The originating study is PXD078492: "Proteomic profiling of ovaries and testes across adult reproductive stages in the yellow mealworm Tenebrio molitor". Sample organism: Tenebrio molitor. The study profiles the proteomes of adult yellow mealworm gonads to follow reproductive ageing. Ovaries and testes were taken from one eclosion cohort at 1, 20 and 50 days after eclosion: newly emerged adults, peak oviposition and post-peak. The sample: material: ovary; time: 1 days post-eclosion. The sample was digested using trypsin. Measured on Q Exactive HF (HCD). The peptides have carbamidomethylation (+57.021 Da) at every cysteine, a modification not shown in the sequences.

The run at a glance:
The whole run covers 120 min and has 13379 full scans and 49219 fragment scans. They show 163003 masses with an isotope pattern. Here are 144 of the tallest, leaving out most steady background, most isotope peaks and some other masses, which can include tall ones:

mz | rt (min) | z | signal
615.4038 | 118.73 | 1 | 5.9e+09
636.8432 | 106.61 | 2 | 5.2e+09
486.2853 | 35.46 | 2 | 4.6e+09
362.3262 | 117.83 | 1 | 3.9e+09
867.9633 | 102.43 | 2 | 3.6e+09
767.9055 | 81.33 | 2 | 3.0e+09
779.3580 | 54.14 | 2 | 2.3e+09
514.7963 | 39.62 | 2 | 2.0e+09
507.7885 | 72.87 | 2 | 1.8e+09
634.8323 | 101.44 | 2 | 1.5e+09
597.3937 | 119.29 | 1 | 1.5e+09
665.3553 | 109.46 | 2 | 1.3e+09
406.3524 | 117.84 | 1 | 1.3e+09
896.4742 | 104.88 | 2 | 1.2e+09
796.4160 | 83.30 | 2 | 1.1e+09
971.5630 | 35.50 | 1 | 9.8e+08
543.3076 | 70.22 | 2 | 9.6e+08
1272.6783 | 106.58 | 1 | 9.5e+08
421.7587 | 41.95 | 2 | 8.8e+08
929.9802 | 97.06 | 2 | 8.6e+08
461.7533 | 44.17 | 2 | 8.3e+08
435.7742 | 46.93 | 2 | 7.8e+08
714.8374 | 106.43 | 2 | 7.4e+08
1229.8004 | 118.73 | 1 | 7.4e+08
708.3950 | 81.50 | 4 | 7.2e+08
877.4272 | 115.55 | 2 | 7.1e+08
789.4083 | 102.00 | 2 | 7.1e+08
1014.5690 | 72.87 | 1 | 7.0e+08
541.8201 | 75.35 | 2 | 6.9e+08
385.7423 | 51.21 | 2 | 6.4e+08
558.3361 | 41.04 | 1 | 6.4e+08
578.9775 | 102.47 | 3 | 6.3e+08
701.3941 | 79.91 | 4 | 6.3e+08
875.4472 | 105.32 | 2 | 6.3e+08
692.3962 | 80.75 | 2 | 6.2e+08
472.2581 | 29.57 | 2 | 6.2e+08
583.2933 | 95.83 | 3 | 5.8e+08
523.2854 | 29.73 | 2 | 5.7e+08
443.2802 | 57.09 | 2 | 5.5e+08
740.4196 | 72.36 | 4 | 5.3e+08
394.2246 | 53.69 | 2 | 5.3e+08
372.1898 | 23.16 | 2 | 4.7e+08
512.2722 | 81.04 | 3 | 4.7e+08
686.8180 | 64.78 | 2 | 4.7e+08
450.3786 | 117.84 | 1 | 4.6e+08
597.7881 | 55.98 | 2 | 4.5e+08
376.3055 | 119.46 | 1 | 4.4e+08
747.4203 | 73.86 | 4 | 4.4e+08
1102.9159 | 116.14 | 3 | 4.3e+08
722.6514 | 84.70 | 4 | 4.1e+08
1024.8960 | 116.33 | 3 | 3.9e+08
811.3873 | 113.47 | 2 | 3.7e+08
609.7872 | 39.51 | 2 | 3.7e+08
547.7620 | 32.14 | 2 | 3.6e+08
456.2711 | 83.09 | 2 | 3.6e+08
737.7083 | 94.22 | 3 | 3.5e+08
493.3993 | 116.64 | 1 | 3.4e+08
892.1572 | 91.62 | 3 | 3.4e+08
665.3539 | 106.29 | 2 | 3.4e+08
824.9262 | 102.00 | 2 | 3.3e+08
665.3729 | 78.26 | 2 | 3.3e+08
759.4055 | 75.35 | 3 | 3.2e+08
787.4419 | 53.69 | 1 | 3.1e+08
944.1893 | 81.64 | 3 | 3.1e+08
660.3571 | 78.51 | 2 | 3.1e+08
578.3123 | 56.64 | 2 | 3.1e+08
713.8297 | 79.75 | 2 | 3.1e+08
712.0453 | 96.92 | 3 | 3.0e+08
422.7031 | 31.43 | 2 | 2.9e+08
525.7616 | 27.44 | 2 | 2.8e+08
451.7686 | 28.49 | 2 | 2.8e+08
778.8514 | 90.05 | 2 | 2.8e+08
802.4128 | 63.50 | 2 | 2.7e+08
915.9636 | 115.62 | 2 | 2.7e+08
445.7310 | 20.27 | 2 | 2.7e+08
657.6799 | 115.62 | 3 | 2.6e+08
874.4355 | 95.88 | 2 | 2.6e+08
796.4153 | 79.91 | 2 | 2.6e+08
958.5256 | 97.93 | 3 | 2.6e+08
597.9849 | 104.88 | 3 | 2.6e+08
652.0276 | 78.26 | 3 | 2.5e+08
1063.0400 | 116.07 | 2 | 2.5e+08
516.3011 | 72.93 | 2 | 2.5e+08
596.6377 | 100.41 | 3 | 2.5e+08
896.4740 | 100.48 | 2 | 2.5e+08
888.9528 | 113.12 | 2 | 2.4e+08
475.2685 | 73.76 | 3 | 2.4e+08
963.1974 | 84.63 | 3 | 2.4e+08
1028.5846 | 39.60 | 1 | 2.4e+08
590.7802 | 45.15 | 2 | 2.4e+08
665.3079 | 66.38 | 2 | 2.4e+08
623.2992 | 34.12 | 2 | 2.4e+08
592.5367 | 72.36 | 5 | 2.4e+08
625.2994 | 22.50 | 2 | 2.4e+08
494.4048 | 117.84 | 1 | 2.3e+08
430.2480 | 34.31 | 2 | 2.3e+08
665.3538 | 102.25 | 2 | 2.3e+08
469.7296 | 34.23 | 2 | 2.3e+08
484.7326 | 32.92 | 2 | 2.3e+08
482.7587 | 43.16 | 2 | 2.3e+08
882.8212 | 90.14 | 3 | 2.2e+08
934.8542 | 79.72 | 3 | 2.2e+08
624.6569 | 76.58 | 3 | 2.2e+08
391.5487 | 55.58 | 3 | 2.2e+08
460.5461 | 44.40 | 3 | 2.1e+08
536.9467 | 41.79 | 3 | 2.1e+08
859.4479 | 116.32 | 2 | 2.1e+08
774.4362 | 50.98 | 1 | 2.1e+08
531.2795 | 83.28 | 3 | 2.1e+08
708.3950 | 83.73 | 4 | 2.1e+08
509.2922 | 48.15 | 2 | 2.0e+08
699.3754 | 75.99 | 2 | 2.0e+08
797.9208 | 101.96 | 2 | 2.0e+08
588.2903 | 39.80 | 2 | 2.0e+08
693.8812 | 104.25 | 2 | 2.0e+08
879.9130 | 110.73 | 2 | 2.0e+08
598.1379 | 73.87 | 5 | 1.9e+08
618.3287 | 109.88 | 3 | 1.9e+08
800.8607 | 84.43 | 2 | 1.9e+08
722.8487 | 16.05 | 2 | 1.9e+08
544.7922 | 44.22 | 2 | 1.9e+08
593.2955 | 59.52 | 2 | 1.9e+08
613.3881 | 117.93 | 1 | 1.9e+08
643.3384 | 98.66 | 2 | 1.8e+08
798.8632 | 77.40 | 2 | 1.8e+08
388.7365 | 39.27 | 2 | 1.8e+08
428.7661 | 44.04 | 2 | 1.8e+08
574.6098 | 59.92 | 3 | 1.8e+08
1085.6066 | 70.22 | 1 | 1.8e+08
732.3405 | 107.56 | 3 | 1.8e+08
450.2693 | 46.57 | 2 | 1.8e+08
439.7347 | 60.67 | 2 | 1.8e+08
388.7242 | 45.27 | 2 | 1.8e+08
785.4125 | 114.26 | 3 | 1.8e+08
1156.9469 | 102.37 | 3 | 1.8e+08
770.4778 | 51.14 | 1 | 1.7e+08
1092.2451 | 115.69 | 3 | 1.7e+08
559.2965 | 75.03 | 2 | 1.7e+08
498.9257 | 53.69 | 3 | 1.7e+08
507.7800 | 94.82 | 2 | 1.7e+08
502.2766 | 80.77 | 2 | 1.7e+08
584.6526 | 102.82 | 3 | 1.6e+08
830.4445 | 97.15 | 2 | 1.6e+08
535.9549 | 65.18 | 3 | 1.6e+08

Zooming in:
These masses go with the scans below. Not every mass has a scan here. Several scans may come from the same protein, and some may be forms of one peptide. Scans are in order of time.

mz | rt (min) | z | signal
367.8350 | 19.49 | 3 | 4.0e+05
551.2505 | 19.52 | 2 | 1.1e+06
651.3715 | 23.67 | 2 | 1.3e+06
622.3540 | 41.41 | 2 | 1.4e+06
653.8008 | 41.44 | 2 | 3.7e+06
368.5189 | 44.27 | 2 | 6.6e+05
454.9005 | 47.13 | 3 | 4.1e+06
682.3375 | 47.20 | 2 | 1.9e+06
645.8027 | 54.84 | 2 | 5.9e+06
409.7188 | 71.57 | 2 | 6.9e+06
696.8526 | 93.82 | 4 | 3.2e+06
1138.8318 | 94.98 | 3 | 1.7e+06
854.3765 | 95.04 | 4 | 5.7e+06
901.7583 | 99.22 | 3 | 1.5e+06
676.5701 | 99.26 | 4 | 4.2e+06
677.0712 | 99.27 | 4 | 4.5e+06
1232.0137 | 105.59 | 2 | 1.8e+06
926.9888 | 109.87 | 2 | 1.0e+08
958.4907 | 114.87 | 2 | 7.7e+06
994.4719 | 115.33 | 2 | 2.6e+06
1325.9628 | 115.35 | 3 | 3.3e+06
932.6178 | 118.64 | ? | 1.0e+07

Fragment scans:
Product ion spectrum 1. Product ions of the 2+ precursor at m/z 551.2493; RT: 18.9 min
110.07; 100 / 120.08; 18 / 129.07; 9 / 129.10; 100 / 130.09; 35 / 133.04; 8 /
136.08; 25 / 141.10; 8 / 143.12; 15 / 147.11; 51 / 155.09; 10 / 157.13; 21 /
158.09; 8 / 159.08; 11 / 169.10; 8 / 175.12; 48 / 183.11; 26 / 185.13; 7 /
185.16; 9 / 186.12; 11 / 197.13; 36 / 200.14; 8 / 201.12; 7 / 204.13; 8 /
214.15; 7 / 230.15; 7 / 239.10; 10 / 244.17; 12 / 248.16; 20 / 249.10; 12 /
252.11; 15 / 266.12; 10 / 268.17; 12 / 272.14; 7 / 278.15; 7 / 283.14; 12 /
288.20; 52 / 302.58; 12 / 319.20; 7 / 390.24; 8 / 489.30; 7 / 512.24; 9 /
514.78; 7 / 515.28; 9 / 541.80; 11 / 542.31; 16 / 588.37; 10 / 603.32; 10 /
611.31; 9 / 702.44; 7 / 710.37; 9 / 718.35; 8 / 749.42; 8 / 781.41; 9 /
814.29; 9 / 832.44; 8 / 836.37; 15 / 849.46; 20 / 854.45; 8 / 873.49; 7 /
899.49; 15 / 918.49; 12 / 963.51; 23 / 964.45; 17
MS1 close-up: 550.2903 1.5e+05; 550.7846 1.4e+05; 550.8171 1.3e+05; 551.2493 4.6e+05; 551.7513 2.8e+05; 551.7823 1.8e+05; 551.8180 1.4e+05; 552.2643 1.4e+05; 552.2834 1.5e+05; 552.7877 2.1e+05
Identified fragments:
* 175.12 = y1
* 288.20 = y2
* 836.37 = y6
* 266.12 = b2
* 814.29 = b6
* 158.09 = y1-NH3
* 249.10 = b2-NH3
* 110.07 = imm H
* 133.04 = imm C(cam)
Match: HQCCIDLR
Chance of being right: 98%
Source protein: Inhibitor of growth protein (GEV33_011967, A0A8J6H9Z7)

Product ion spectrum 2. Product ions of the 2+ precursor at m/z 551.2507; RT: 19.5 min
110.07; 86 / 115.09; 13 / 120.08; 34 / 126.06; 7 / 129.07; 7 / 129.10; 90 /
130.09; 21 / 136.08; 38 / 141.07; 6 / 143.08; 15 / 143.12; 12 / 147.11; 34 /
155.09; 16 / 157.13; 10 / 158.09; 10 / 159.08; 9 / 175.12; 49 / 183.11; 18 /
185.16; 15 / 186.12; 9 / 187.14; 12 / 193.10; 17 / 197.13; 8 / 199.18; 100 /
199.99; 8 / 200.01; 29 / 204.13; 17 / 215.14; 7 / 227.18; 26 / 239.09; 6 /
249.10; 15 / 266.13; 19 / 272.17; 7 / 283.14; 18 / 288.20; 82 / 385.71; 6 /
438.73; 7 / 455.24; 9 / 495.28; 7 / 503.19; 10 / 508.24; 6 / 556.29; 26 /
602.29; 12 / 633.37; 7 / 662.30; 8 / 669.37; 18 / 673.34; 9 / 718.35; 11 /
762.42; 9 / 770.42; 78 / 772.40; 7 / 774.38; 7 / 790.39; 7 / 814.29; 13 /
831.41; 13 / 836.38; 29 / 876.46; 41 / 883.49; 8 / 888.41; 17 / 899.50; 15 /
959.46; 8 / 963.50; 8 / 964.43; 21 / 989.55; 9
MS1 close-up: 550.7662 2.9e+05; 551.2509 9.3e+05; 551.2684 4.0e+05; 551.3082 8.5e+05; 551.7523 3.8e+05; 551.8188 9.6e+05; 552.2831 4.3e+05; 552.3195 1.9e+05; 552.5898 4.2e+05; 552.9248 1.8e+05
Same precursor as scan 1. Shared peaks include that scan's b2, b6, y1, y2 and y6.
Identified fragments:
* 175.12 = y1
* 288.20 = y2
* 836.38 = y6
* 964.43 = y7
* 266.13 = b2
* 814.29 = b6
* 158.09 = y1-NH3
* 249.10 = b2-NH3
* 110.07 = imm H
Match: HQCCIDLR
Chance of being right: 98%
Source protein: Inhibitor of growth protein (GEV33_011967, A0A8J6H9Z7)

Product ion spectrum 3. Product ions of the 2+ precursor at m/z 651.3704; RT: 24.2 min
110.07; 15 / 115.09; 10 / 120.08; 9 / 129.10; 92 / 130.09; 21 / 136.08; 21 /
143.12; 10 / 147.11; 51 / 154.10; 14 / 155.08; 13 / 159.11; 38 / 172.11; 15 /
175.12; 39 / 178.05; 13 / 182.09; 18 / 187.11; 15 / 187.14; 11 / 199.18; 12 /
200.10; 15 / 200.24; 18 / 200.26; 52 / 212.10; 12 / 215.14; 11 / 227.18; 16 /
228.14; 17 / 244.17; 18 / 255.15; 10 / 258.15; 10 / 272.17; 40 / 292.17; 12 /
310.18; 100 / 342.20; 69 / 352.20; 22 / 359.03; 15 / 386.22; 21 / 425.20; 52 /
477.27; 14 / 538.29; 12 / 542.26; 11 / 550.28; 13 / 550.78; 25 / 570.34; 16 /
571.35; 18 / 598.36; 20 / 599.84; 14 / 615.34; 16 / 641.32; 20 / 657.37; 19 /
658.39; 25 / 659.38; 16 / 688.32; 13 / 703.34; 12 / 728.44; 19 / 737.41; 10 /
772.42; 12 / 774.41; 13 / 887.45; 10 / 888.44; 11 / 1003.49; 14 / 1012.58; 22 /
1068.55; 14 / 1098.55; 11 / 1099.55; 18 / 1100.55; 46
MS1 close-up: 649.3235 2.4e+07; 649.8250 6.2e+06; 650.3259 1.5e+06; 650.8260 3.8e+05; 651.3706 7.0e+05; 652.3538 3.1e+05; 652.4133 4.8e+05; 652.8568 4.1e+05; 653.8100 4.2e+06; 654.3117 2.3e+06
Identified fragments: none
Match: no confident match

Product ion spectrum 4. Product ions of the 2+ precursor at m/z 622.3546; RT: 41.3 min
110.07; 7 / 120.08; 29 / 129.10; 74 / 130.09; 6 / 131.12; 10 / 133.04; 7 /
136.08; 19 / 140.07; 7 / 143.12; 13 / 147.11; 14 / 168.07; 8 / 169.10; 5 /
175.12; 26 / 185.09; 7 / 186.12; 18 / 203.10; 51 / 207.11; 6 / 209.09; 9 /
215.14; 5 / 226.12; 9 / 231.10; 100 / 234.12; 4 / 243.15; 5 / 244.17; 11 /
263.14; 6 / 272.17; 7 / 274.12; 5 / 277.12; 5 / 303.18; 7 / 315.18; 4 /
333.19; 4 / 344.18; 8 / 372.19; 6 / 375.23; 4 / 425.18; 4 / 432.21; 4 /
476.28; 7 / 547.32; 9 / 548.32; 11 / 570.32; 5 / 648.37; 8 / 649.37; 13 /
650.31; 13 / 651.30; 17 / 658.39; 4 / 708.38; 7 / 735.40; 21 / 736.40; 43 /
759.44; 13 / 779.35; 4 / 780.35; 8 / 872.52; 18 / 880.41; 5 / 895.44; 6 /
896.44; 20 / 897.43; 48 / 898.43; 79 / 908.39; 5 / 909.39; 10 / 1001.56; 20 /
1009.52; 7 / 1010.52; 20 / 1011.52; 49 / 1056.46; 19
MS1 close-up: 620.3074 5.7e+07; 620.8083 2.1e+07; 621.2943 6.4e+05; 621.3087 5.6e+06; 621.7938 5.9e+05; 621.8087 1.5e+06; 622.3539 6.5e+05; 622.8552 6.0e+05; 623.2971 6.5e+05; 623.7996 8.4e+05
Identified fragments:
* 175.12 = y1
* 303.18 = y2
* 432.21 = y3
* 658.39 = y5
* 759.44 = y6
* 872.52 = y7
* 1001.56 = y8
* 243.15 = b2
* 372.19 = b3
* 226.12 = b2-NH3
Match: NKELTLIEQR
Chance of being right: 40%

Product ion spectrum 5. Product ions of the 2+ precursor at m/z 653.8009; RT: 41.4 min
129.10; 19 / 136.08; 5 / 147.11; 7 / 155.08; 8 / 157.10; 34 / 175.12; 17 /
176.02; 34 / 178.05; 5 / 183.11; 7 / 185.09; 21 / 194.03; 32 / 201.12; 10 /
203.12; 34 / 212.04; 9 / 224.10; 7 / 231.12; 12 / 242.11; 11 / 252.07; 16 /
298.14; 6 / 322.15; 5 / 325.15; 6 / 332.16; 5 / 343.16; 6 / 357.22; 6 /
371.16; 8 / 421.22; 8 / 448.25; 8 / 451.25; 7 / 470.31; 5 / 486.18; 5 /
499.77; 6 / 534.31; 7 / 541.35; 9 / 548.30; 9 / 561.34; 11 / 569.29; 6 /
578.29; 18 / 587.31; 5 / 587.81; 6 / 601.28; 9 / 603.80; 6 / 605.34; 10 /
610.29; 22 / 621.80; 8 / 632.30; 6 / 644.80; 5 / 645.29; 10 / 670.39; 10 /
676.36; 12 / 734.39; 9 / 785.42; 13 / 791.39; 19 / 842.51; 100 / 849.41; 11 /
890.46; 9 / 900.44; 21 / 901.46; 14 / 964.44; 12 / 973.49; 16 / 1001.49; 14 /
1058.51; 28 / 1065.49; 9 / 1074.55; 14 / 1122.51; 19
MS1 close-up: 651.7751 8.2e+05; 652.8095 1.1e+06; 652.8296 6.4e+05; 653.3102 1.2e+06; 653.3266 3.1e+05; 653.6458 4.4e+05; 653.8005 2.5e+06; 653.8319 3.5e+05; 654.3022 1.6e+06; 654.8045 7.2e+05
Identified fragments:
* 175.12 = y1
* 322.15 = y2
* 421.22 = y3
* 534.31 = y4
* 605.34 = y5
* 734.39 = y6
* 849.41 = y7
* 964.44 = y8
* 1065.49 = y9
* 1122.51 = y10
* 610.29 = y11^2+
* 185.09 = b2
* 242.11 = b3
* 343.16 = b4
* 357.22 = y3-CH4SO
* 470.31 = y4-CH4SO
* 541.35 = y5-CH4SO
* 670.39 = y6-CH4SO
* 785.42 = y7-CH4SO
* 900.44 = y8-CH4SO
* 1001.49 = y9-CH4SO
* 1058.51 = y10-CH4SO
* 578.29 = y11-CH4SO^2+
* 601.28 = y11-H2O^2+
* 224.10 = b3-H2O
* 325.15 = b4-H2O
* 157.10 = a2
* 621.80 = precursor-CH4SO^2+
* 645.29 = precursor-NH3^2+
* 371.16 = int PGTD
* 486.18 = int PGTDD
Match: SPGTDDEALVM(+15.99)R
Chance of being right: 99%
Source protein: tryptophan--tRNA ligase (GEV33_009538, A0A8J6HFL6)

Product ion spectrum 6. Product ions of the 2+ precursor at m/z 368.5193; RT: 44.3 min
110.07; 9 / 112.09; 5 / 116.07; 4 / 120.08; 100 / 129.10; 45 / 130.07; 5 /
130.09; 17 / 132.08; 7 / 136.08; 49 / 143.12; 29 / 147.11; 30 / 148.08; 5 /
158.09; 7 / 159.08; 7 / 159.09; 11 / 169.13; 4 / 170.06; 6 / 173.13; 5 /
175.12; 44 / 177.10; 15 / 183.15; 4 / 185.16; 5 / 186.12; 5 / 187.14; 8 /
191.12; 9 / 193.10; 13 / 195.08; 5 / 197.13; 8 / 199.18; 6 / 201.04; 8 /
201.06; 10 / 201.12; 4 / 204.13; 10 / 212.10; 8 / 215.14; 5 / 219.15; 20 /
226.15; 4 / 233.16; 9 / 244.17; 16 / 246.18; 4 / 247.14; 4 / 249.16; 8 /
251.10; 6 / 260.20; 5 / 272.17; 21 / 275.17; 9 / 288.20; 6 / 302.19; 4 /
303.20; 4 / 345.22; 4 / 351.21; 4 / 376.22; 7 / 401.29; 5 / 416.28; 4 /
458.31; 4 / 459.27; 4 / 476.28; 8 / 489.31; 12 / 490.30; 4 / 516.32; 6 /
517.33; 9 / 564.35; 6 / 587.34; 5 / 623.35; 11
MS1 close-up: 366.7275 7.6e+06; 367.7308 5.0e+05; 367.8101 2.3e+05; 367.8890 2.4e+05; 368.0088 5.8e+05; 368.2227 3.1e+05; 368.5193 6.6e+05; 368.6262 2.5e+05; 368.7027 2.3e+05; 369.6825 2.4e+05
Identified fragments: none
Match: no reliable match

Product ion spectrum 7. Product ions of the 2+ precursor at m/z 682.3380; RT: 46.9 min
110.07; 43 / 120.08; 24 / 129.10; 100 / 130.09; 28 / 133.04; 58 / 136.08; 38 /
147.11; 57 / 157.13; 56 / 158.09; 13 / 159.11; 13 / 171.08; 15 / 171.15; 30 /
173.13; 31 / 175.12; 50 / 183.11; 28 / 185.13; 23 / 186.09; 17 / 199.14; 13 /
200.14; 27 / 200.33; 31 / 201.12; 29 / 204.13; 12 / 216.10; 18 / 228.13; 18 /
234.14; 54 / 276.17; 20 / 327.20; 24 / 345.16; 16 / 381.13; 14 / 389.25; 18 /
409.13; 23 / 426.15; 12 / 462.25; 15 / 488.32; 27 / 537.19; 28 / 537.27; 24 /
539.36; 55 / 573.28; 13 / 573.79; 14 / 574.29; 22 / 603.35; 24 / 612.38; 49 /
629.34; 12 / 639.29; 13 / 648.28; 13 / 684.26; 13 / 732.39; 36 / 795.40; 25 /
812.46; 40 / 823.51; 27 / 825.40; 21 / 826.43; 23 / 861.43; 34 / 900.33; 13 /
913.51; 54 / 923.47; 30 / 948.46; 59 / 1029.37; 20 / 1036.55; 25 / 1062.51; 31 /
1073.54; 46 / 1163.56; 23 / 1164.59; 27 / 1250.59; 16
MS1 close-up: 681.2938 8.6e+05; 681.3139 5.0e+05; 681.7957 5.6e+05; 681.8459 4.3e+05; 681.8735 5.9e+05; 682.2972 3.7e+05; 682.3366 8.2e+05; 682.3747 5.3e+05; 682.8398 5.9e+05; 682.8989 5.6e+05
Identified fragments:
* 175.12 = y1
* 276.17 = y2
* 389.25 = y3
* 488.32 = y4
* 603.35 = y5
* 732.39 = y6
* 861.43 = y7
* 948.46 = y8
* 1062.51 = y9
* 1163.56 = y10
* 1250.59 = y11
* 201.12 = b2
* 158.09 = y1-NH3
* 573.28 = y10-H2O^2+
* 183.11 = b2-H2O
* 173.13 = a2
Match: LSTNSEEDVITR
Chance of being right: 99%
Source protein: Inhibitor of growth protein (GEV33_011967, A0A8J6H9Z7)

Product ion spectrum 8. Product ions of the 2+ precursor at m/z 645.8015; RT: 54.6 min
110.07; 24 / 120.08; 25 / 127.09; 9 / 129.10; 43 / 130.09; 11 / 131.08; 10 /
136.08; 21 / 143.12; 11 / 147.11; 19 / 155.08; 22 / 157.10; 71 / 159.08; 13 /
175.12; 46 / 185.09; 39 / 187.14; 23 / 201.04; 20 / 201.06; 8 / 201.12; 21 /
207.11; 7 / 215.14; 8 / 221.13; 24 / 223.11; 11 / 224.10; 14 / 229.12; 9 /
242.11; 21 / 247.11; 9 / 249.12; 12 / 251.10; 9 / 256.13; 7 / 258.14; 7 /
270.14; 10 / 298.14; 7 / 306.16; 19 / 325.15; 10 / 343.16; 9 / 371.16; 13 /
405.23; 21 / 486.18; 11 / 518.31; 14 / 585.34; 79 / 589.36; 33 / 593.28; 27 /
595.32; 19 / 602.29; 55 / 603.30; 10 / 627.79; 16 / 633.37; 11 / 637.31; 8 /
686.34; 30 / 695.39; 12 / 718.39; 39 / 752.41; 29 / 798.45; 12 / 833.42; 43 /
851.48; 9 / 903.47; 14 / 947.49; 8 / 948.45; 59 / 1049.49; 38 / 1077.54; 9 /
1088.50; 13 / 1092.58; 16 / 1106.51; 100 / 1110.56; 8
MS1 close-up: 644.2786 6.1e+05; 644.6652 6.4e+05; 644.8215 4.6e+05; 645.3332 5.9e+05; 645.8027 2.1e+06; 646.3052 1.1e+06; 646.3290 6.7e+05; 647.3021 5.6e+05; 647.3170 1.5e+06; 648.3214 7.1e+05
Compared with scan 5, the neutral mass is about 16.00 Da lighter. Shared peaks include scan 5's b2, b3, b4 and y1. Moved by the same mass: that scan's y2 to 306.16, y3 to 405.23, y4 to 518.31, y6 to 718.39, y7 to 833.42.
Identified fragments:
* 175.12 = y1
* 306.16 = y2
* 405.23 = y3
* 518.31 = y4
* 718.39 = y6
* 833.42 = y7
* 948.45 = y8
* 1049.49 = y9
* 1106.51 = y10
* 602.29 = y11^2+
* 185.09 = b2
* 242.11 = b3
* 343.16 = b4
* 1088.50 = y10-H2O
* 593.28 = y11-H2O^2+
* 224.10 = b3-H2O
* 325.15 = b4-H2O
* 157.10 = a2
* 127.09 = int PG-CO
* 131.08 = int GT-CO
* 155.08 = int PG
* 159.08 = int GT
* 256.13 = int PGT
* 371.16 = int PGTD
* 486.18 = int PGTDD
Match: SPGTDDEALVMR
Chance of being right: 99%
Source protein: tryptophan--tRNA ligase (GEV33_009538, A0A8J6HFL6)

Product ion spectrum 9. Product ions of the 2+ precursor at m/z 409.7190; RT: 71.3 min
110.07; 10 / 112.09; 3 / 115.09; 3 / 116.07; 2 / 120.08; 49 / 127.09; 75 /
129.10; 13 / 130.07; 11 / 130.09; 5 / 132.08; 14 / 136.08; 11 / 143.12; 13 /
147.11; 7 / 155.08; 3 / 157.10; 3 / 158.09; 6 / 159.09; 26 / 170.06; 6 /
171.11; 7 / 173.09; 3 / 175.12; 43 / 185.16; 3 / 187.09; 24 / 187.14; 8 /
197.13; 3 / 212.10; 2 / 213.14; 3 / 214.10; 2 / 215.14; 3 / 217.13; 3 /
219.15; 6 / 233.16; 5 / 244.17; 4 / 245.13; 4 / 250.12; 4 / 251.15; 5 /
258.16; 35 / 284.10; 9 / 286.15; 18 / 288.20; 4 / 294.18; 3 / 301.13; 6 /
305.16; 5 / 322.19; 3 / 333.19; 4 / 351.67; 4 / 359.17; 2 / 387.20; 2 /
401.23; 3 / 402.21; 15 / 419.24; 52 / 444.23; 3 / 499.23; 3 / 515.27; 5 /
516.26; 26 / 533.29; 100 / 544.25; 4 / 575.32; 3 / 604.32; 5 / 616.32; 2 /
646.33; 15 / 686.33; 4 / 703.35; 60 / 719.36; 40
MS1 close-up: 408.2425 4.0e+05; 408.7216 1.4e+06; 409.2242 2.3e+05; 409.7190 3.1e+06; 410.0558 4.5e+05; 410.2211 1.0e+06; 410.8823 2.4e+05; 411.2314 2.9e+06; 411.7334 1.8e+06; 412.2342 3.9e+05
Identified fragments: none
Match: no reliable match

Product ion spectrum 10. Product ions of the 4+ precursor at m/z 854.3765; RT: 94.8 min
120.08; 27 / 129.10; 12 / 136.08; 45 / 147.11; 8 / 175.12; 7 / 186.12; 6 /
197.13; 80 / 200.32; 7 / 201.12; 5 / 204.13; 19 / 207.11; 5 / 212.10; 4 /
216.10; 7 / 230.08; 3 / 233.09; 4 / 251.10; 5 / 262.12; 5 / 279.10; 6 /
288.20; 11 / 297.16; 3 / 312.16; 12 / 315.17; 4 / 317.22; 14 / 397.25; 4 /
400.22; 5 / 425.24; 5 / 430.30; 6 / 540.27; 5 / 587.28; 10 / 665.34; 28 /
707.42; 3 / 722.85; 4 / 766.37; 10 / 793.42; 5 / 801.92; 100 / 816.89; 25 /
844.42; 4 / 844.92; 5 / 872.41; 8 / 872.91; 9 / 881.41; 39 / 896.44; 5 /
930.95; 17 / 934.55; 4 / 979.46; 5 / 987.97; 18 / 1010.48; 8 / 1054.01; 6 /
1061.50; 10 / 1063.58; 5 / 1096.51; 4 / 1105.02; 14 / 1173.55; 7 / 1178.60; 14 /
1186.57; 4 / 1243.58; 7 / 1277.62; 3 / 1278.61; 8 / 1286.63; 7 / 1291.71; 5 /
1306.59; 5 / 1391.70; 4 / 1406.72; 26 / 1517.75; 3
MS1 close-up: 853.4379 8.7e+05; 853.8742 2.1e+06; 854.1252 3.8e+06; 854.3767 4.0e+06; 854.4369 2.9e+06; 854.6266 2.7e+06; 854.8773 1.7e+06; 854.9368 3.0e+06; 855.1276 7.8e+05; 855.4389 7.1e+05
Identified fragments:
* 175.12 = y1
* 288.20 = y2
* 665.34 = y11^2+
* 722.85 = y12^2+
* 766.37 = y13^2+
* 816.89 = y14^2+
* 881.41 = y15^2+
* 930.95 = y16^2+
* 987.97 = y17^2+
* 1061.50 = y18^2+
* 1105.02 = y19^2+
* 1243.58 = y22^2+
* 279.10 = b2
* 400.22 = y3-NH3
* 872.41 = y15-H2O^2+
* 872.91 = y15-NH3^2+
* 979.46 = y17-NH3^2+
* 1096.51 = y19-NH3^2+
* 251.10 = a2
* 216.10 = int NT
* 230.08 = int DN
* 262.12 = int FN
* 120.08 = imm F
* 136.08 = imm Y
Match: YDNDNTGFGGYSFNVETSDGFRHEQTGELR selected as M+2
Chance of being right: 90%
Source protein: tryptophan--tRNA ligase (GEV33_009538, A0A8J6HFL6)

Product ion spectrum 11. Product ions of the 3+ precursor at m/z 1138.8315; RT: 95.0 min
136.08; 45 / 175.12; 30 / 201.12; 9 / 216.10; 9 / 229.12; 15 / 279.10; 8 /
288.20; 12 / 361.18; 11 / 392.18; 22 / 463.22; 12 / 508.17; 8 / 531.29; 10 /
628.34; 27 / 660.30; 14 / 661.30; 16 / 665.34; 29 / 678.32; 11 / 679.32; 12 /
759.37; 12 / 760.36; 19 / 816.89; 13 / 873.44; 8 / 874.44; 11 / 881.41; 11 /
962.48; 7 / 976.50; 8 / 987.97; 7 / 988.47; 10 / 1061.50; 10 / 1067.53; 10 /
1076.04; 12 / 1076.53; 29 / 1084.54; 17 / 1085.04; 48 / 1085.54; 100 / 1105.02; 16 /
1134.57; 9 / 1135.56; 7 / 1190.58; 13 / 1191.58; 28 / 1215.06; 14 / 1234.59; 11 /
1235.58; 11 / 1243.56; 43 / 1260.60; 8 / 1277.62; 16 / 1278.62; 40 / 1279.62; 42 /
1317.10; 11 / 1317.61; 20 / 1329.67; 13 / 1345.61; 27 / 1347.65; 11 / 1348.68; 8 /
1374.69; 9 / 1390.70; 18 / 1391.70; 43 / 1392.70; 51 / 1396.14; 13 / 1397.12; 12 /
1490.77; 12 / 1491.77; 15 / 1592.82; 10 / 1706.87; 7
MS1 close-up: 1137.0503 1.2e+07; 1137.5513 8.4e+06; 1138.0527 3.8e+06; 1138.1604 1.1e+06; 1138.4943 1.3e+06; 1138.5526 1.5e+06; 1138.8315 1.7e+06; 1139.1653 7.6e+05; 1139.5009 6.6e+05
Identified fragments:
* 175.12 = y1
* 288.20 = y2
* 1329.67 = y11
* 665.34 = y11^2+
* 816.89 = y14^2+
* 881.41 = y15^2+
* 987.97 = y17^2+
* 1061.50 = y18^2+
* 1105.02 = y19^2+
* 1215.06 = y21^2+
* 1317.10 = y23^2+
* 1345.61 = y24^2+
* 1396.14 = y25^2+
* 279.10 = b2
* 508.17 = b4
* 136.08 = imm Y
* 988.47 = y17^2+ M+1
* 1317.61 = y23^2+ M+1
Match: YDNDNTGFGGYSFNVETSDGFRHEQTGELR selected as M+2
Chance of being right: 98%
Source protein: tryptophan--tRNA ligase (GEV33_009538, A0A8J6HFL6)

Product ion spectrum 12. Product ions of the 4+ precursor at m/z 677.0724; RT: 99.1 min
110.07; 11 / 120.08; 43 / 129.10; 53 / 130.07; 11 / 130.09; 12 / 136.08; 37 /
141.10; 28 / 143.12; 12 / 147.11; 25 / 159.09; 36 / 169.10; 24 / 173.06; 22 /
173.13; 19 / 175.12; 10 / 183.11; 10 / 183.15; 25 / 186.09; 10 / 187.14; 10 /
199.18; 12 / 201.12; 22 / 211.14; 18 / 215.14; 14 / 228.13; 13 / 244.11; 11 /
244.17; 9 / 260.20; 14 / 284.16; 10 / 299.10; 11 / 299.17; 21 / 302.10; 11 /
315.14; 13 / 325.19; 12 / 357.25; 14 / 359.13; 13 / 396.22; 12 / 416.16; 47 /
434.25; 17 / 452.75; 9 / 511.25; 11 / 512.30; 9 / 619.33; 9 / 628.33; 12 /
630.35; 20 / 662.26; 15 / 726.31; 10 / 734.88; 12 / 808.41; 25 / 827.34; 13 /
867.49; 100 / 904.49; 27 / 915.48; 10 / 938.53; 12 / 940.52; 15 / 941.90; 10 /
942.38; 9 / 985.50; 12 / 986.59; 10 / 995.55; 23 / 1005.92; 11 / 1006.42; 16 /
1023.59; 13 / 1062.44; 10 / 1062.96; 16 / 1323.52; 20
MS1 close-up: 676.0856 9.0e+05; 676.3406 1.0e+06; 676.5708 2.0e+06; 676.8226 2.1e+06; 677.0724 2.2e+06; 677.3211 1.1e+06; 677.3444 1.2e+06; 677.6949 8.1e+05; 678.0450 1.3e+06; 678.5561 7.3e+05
Identified fragments:
* 147.11 = y1
* 260.20 = y2
* 628.33 = y5
* 1323.52 = y10
* 662.26 = y10^2+
* 726.31 = y11^2+
* 827.34 = y13^2+
* 1005.92 = y16^2+
* 169.10 = b2
* 396.22 = b4
* 129.10 = y1-H2O
* 130.09 = y1-NH3
* 141.10 = a2
* 299.17 = int LNA
* 325.19 = int PLN
* 110.07 = imm H
* 136.08 = imm Y
* 1006.42 = y16^2+ M+1
Match: APLNAIIEDLSDKPCYCDHACLK selected as M+2
Chance of being right: 90%
Source protein: SMB domain-containing protein (GEV33_012998, A0A8J6H9P3)

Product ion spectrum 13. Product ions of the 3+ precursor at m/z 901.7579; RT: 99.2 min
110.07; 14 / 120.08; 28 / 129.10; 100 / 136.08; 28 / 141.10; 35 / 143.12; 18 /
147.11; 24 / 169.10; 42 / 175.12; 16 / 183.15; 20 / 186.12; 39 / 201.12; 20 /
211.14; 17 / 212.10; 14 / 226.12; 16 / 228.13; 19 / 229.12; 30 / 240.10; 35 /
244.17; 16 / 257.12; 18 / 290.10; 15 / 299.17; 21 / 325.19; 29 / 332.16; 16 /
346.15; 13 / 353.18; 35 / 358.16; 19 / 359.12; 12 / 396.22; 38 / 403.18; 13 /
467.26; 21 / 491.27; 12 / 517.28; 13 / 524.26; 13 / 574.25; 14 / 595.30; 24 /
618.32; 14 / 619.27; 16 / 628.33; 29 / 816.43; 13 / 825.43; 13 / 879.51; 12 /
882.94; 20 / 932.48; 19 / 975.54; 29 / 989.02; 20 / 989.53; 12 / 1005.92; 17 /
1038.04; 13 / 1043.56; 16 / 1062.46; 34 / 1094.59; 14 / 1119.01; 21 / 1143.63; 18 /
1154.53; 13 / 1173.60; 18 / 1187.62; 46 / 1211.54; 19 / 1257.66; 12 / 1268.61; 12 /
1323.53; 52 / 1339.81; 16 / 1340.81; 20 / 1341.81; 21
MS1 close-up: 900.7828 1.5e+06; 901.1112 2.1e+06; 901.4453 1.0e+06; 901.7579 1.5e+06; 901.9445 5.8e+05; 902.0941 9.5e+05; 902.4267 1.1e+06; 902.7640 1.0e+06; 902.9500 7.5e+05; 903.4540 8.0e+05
Identified fragments:
* 147.11 = y1
* 491.27 = y4
* 628.33 = y5
* 1323.53 = y10
* 1005.92 = y16^2+
* 1062.46 = y17^2+
* 1119.01 = y18^2+
* 1154.53 = y19^2+
* 1211.54 = y20^2+
* 169.10 = b2
* 396.22 = b4
* 467.26 = b5
* 129.10 = y1-H2O
* 141.10 = a2
* 299.17 = int LNA
* 325.19 = int PLN
* 358.16 = int IED
* 110.07 = imm H
* 136.08 = imm Y
Match: APLNAIIEDLSDKPCYCDHACLK
Chance of being right: 90%
Source protein: SMB domain-containing protein (GEV33_012998, A0A8J6H9P3)

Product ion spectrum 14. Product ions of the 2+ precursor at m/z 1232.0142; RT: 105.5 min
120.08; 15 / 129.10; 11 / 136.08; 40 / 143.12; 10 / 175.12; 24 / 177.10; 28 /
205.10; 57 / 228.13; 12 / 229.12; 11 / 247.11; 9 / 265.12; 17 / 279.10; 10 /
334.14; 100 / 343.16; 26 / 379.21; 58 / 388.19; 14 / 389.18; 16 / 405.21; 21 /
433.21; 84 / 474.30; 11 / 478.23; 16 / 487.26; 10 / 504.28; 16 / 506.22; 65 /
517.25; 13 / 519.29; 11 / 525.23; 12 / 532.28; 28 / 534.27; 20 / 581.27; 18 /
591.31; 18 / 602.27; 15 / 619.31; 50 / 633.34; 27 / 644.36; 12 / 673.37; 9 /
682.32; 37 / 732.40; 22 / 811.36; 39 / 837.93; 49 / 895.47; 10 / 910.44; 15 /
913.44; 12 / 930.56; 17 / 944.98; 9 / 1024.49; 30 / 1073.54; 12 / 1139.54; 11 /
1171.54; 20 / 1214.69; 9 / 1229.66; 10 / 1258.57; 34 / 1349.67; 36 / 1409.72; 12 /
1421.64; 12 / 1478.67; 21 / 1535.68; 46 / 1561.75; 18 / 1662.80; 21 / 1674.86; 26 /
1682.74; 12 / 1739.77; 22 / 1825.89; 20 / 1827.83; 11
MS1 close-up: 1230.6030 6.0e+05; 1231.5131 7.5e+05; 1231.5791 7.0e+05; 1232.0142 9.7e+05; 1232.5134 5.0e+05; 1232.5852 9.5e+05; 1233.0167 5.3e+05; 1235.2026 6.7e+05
Identified fragments:
* 175.12 = y1
* 379.21 = y3
* 581.27 = y5
* 682.32 = y6
* 811.36 = y7
* 1171.54 = y10
* 1258.57 = y11
* 1421.64 = y12
* 1535.68 = y14
* 1682.74 = y15
* 1739.77 = y16
* 279.10 = b2
* 343.16 = int NVE
* 120.08 = imm F
* 136.08 = imm Y
Match: YDNDNTGFGGYSFNVETSDGFR selected as M+1
Chance of being right: 98%
Source protein: tryptophan--tRNA ligase (GEV33_009538, A0A8J6HFL6)

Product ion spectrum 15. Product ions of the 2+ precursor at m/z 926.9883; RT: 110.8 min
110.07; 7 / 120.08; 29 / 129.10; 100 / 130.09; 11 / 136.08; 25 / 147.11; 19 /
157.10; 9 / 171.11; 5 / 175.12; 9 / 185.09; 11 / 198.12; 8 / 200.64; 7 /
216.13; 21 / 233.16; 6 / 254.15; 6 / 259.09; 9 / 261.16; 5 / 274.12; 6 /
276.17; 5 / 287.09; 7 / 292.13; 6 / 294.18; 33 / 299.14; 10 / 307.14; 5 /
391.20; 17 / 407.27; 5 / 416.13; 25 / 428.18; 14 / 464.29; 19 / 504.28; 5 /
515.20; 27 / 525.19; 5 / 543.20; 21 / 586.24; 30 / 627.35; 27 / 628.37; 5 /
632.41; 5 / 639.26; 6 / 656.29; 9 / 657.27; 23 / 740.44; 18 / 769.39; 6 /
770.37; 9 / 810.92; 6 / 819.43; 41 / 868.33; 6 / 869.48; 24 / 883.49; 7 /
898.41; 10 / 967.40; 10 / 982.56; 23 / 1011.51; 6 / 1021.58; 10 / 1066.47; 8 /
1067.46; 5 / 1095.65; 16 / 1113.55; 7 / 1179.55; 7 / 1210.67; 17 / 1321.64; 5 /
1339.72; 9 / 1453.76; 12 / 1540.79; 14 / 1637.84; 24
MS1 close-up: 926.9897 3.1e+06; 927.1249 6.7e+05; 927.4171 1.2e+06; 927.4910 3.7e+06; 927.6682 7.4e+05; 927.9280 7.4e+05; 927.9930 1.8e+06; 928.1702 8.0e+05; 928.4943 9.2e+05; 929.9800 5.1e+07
Identified fragments: none
Match: unknown

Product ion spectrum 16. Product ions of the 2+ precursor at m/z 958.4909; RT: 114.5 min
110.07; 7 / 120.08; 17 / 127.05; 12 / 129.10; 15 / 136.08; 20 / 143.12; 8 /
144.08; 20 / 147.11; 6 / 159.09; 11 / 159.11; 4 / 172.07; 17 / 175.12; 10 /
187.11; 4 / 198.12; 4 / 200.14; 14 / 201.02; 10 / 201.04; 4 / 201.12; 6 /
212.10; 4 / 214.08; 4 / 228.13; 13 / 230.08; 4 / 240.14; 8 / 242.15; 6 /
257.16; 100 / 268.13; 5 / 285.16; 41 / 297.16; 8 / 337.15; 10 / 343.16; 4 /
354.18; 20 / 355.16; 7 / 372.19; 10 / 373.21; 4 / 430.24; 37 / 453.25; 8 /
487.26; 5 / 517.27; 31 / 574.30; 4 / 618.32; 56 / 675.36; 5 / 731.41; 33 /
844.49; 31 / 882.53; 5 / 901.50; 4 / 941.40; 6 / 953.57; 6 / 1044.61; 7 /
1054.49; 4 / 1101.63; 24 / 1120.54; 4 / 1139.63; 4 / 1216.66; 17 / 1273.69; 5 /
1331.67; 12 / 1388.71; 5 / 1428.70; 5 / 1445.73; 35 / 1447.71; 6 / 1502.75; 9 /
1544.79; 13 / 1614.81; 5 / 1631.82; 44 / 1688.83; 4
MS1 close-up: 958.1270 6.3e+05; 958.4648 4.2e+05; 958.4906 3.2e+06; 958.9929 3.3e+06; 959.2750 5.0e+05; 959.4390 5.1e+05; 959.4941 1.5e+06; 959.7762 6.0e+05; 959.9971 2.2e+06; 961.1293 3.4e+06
Identified fragments: none
Match: unknown

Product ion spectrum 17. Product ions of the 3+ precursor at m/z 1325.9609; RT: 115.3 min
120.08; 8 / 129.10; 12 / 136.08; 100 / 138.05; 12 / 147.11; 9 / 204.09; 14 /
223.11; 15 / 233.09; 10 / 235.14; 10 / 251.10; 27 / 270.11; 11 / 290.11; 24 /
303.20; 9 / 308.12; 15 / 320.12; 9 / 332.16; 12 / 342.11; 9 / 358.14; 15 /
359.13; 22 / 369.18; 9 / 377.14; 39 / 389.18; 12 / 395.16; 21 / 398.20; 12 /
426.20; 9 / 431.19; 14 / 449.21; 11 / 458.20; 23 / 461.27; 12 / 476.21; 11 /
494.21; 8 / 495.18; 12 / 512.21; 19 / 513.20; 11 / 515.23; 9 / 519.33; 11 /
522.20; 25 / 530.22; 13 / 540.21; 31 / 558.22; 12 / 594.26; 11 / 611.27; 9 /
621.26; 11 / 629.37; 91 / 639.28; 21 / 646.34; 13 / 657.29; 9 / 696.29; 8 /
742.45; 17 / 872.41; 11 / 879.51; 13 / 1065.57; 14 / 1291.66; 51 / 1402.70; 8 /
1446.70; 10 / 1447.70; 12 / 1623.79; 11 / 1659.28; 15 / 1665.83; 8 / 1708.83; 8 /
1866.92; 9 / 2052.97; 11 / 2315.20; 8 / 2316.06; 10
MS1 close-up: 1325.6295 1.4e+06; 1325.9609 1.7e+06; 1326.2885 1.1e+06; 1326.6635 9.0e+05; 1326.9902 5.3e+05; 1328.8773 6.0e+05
Identified fragments:
* 147.11 = y1
* 303.20 = y3
* 461.27 = y5
* 629.37 = y7
* 742.45 = y8
* 879.51 = y9
* 1065.57 = y11
* 1291.66 = y13
* 646.34 = y13^2+
* 1866.92 = y18
* 2052.97 = y20
* 1446.70 = y27^2+
* 1659.28 = y32^2+
* 1708.83 = y33^2+
* 308.12 = b3
* 395.16 = b4
* 558.22 = b5
* 657.29 = b6
* 129.10 = y1-H2O
* 1402.70 = y14-NH3
* 290.11 = b3-H2O
* 377.14 = b4-H2O
* 540.21 = b5-H2O
* 639.28 = b6-H2O
* 696.29 = b7-H2O
* 530.22 = a5
* 223.11 = int SY-CO
* 233.09 = int SY-H2O
* 251.10 = int SY
* 270.11 = int GPD
* 449.21 = int YVAD
* 120.08 = imm F
* 136.08 = imm Y
Match: GSYSYVGPDGVTYTVIYVADENGFQPEGEHLPASAGVK selected as M+2
Chance of being right: 85%
Source protein: tryptophan--tRNA ligase (GEV33_009538, A0A8J6HFL6)

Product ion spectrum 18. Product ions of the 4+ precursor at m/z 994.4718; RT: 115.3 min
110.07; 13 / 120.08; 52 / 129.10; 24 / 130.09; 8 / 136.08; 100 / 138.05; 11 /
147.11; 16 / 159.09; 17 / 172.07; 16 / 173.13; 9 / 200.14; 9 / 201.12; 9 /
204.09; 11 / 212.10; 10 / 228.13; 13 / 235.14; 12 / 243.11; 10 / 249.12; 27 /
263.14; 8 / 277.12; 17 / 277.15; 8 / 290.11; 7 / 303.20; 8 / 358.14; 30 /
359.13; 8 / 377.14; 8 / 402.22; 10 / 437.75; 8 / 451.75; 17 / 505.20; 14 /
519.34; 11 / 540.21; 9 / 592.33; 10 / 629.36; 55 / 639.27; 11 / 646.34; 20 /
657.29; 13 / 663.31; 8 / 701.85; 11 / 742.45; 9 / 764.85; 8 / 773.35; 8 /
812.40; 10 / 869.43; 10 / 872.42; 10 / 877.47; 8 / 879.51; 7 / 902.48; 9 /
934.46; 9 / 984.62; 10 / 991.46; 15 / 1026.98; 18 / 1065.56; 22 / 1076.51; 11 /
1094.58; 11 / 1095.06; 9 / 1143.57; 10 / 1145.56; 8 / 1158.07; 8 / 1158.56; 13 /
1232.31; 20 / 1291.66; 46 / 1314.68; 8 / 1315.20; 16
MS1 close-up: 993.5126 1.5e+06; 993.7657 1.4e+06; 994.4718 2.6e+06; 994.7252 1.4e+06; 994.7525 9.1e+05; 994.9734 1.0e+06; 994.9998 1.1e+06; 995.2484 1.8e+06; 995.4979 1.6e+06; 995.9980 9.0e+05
Identified fragments:
* 147.11 = y1
* 303.20 = y3
* 629.36 = y7
* 742.45 = y8
* 879.51 = y9
* 1065.56 = y11
* 1291.66 = y13
* 646.34 = y13^2+
* 812.40 = y16^2+
* 869.43 = y17^2+
* 991.46 = y19^2+
* 1026.98 = y20^2+
* 1076.51 = y21^2+
* 657.29 = b6
* 129.10 = y1-H2O
* 130.09 = y1-NH3
* 701.85 = y14-NH3^2+
* 290.11 = b3-H2O
* 377.14 = b4-H2O
* 540.21 = b5-H2O
* 639.27 = b6-H2O
* 172.07 = int NG
* 173.13 = int VT-CO
* 201.12 = int VT
* 228.13 = int AGV
* 235.14 = int YV-CO
* 263.14 = int YV
* 277.15 = int IY
* 663.31 = int PEGEHL
* 110.07 = imm H
* 120.08 = imm F
* 136.08 = imm Y
Match: GSYSYVGPDGVTYTVIYVADENGFQPEGEHLPASAGVK selected as M+1
Chance of being right: 90%
Source protein: tryptophan--tRNA ligase (GEV33_009538, A0A8J6HFL6)

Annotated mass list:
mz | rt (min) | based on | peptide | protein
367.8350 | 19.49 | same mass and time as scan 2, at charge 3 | HQCCIDLR | Inhibitor of growth protein (A0A8J6H9Z7)
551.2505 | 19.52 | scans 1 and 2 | HQCCIDLR | Inhibitor of growth protein (A0A8J6H9Z7)
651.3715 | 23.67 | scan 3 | unknown | -
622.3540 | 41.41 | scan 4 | NKELTLIEQR (only a guess) | -
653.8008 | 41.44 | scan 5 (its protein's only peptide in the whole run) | SPGTDDEALVM(+15.99)R | tryptophan--tRNA ligase (A0A8J6HFL6) (rests on one peptide)
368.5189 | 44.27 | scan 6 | unknown | -
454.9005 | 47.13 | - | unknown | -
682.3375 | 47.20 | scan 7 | LSTNSEEDVITR | Inhibitor of growth protein (A0A8J6H9Z7)
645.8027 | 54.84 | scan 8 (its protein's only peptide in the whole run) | SPGTDDEALVMR | tryptophan--tRNA ligase (A0A8J6HFL6) (rests on one peptide)
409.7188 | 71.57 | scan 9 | unknown | -
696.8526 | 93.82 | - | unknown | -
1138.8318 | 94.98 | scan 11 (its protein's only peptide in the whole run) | YDNDNTGFGGYSFNVETSDGFRHEQTGELR selected as M+2 | tryptophan--tRNA ligase (A0A8J6HFL6) (rests on one peptide)
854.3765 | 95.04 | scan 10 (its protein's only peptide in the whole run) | YDNDNTGFGGYSFNVETSDGFRHEQTGELR selected as M+2 | tryptophan--tRNA ligase (A0A8J6HFL6) (rests on one peptide)
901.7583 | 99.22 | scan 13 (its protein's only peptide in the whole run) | APLNAIIEDLSDKPCYCDHACLK | SMB domain-containing protein (A0A8J6H9P3) (rests on one peptide)
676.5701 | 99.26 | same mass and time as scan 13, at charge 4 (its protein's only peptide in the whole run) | APLNAIIEDLSDKPCYCDHACLK | SMB domain-containing protein (A0A8J6H9P3) (rests on one peptide)
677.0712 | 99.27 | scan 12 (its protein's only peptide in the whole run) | APLNAIIEDLSDKPCYCDHACLK selected as M+2 | SMB domain-containing protein (A0A8J6H9P3) (rests on one peptide)
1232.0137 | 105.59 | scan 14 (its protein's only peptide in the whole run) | YDNDNTGFGGYSFNVETSDGFR selected as M+1 | tryptophan--tRNA ligase (A0A8J6HFL6) (rests on one peptide)
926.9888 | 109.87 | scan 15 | unknown | -
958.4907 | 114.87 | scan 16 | unknown | -
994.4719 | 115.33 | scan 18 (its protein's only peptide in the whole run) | GSYSYVGPDGVTYTVIYVADENGFQPEGEHLPASAGVK selected as M+1 | tryptophan--tRNA ligase (A0A8J6HFL6) (rests on one peptide)
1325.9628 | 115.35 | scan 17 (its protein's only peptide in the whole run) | GSYSYVGPDGVTYTVIYVADENGFQPEGEHLPASAGVK selected as M+2 | tryptophan--tRNA ligase (A0A8J6HFL6) (rests on one peptide)
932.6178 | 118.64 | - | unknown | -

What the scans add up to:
- Scans 1, 2 and 7: 2 peptides of Inhibitor of growth protein (GEV33_011967, A0A8J6H9Z7). These scans cover residues 315-322 and 349-360 of its 685 residues.
- Scans 5, 8, 10, 11, 14, 17 and 18: 4 peptides of tryptophan--tRNA ligase (GEV33_009538, A0A8J6HFL6). These scans cover residues 29-108 of its 542 residues.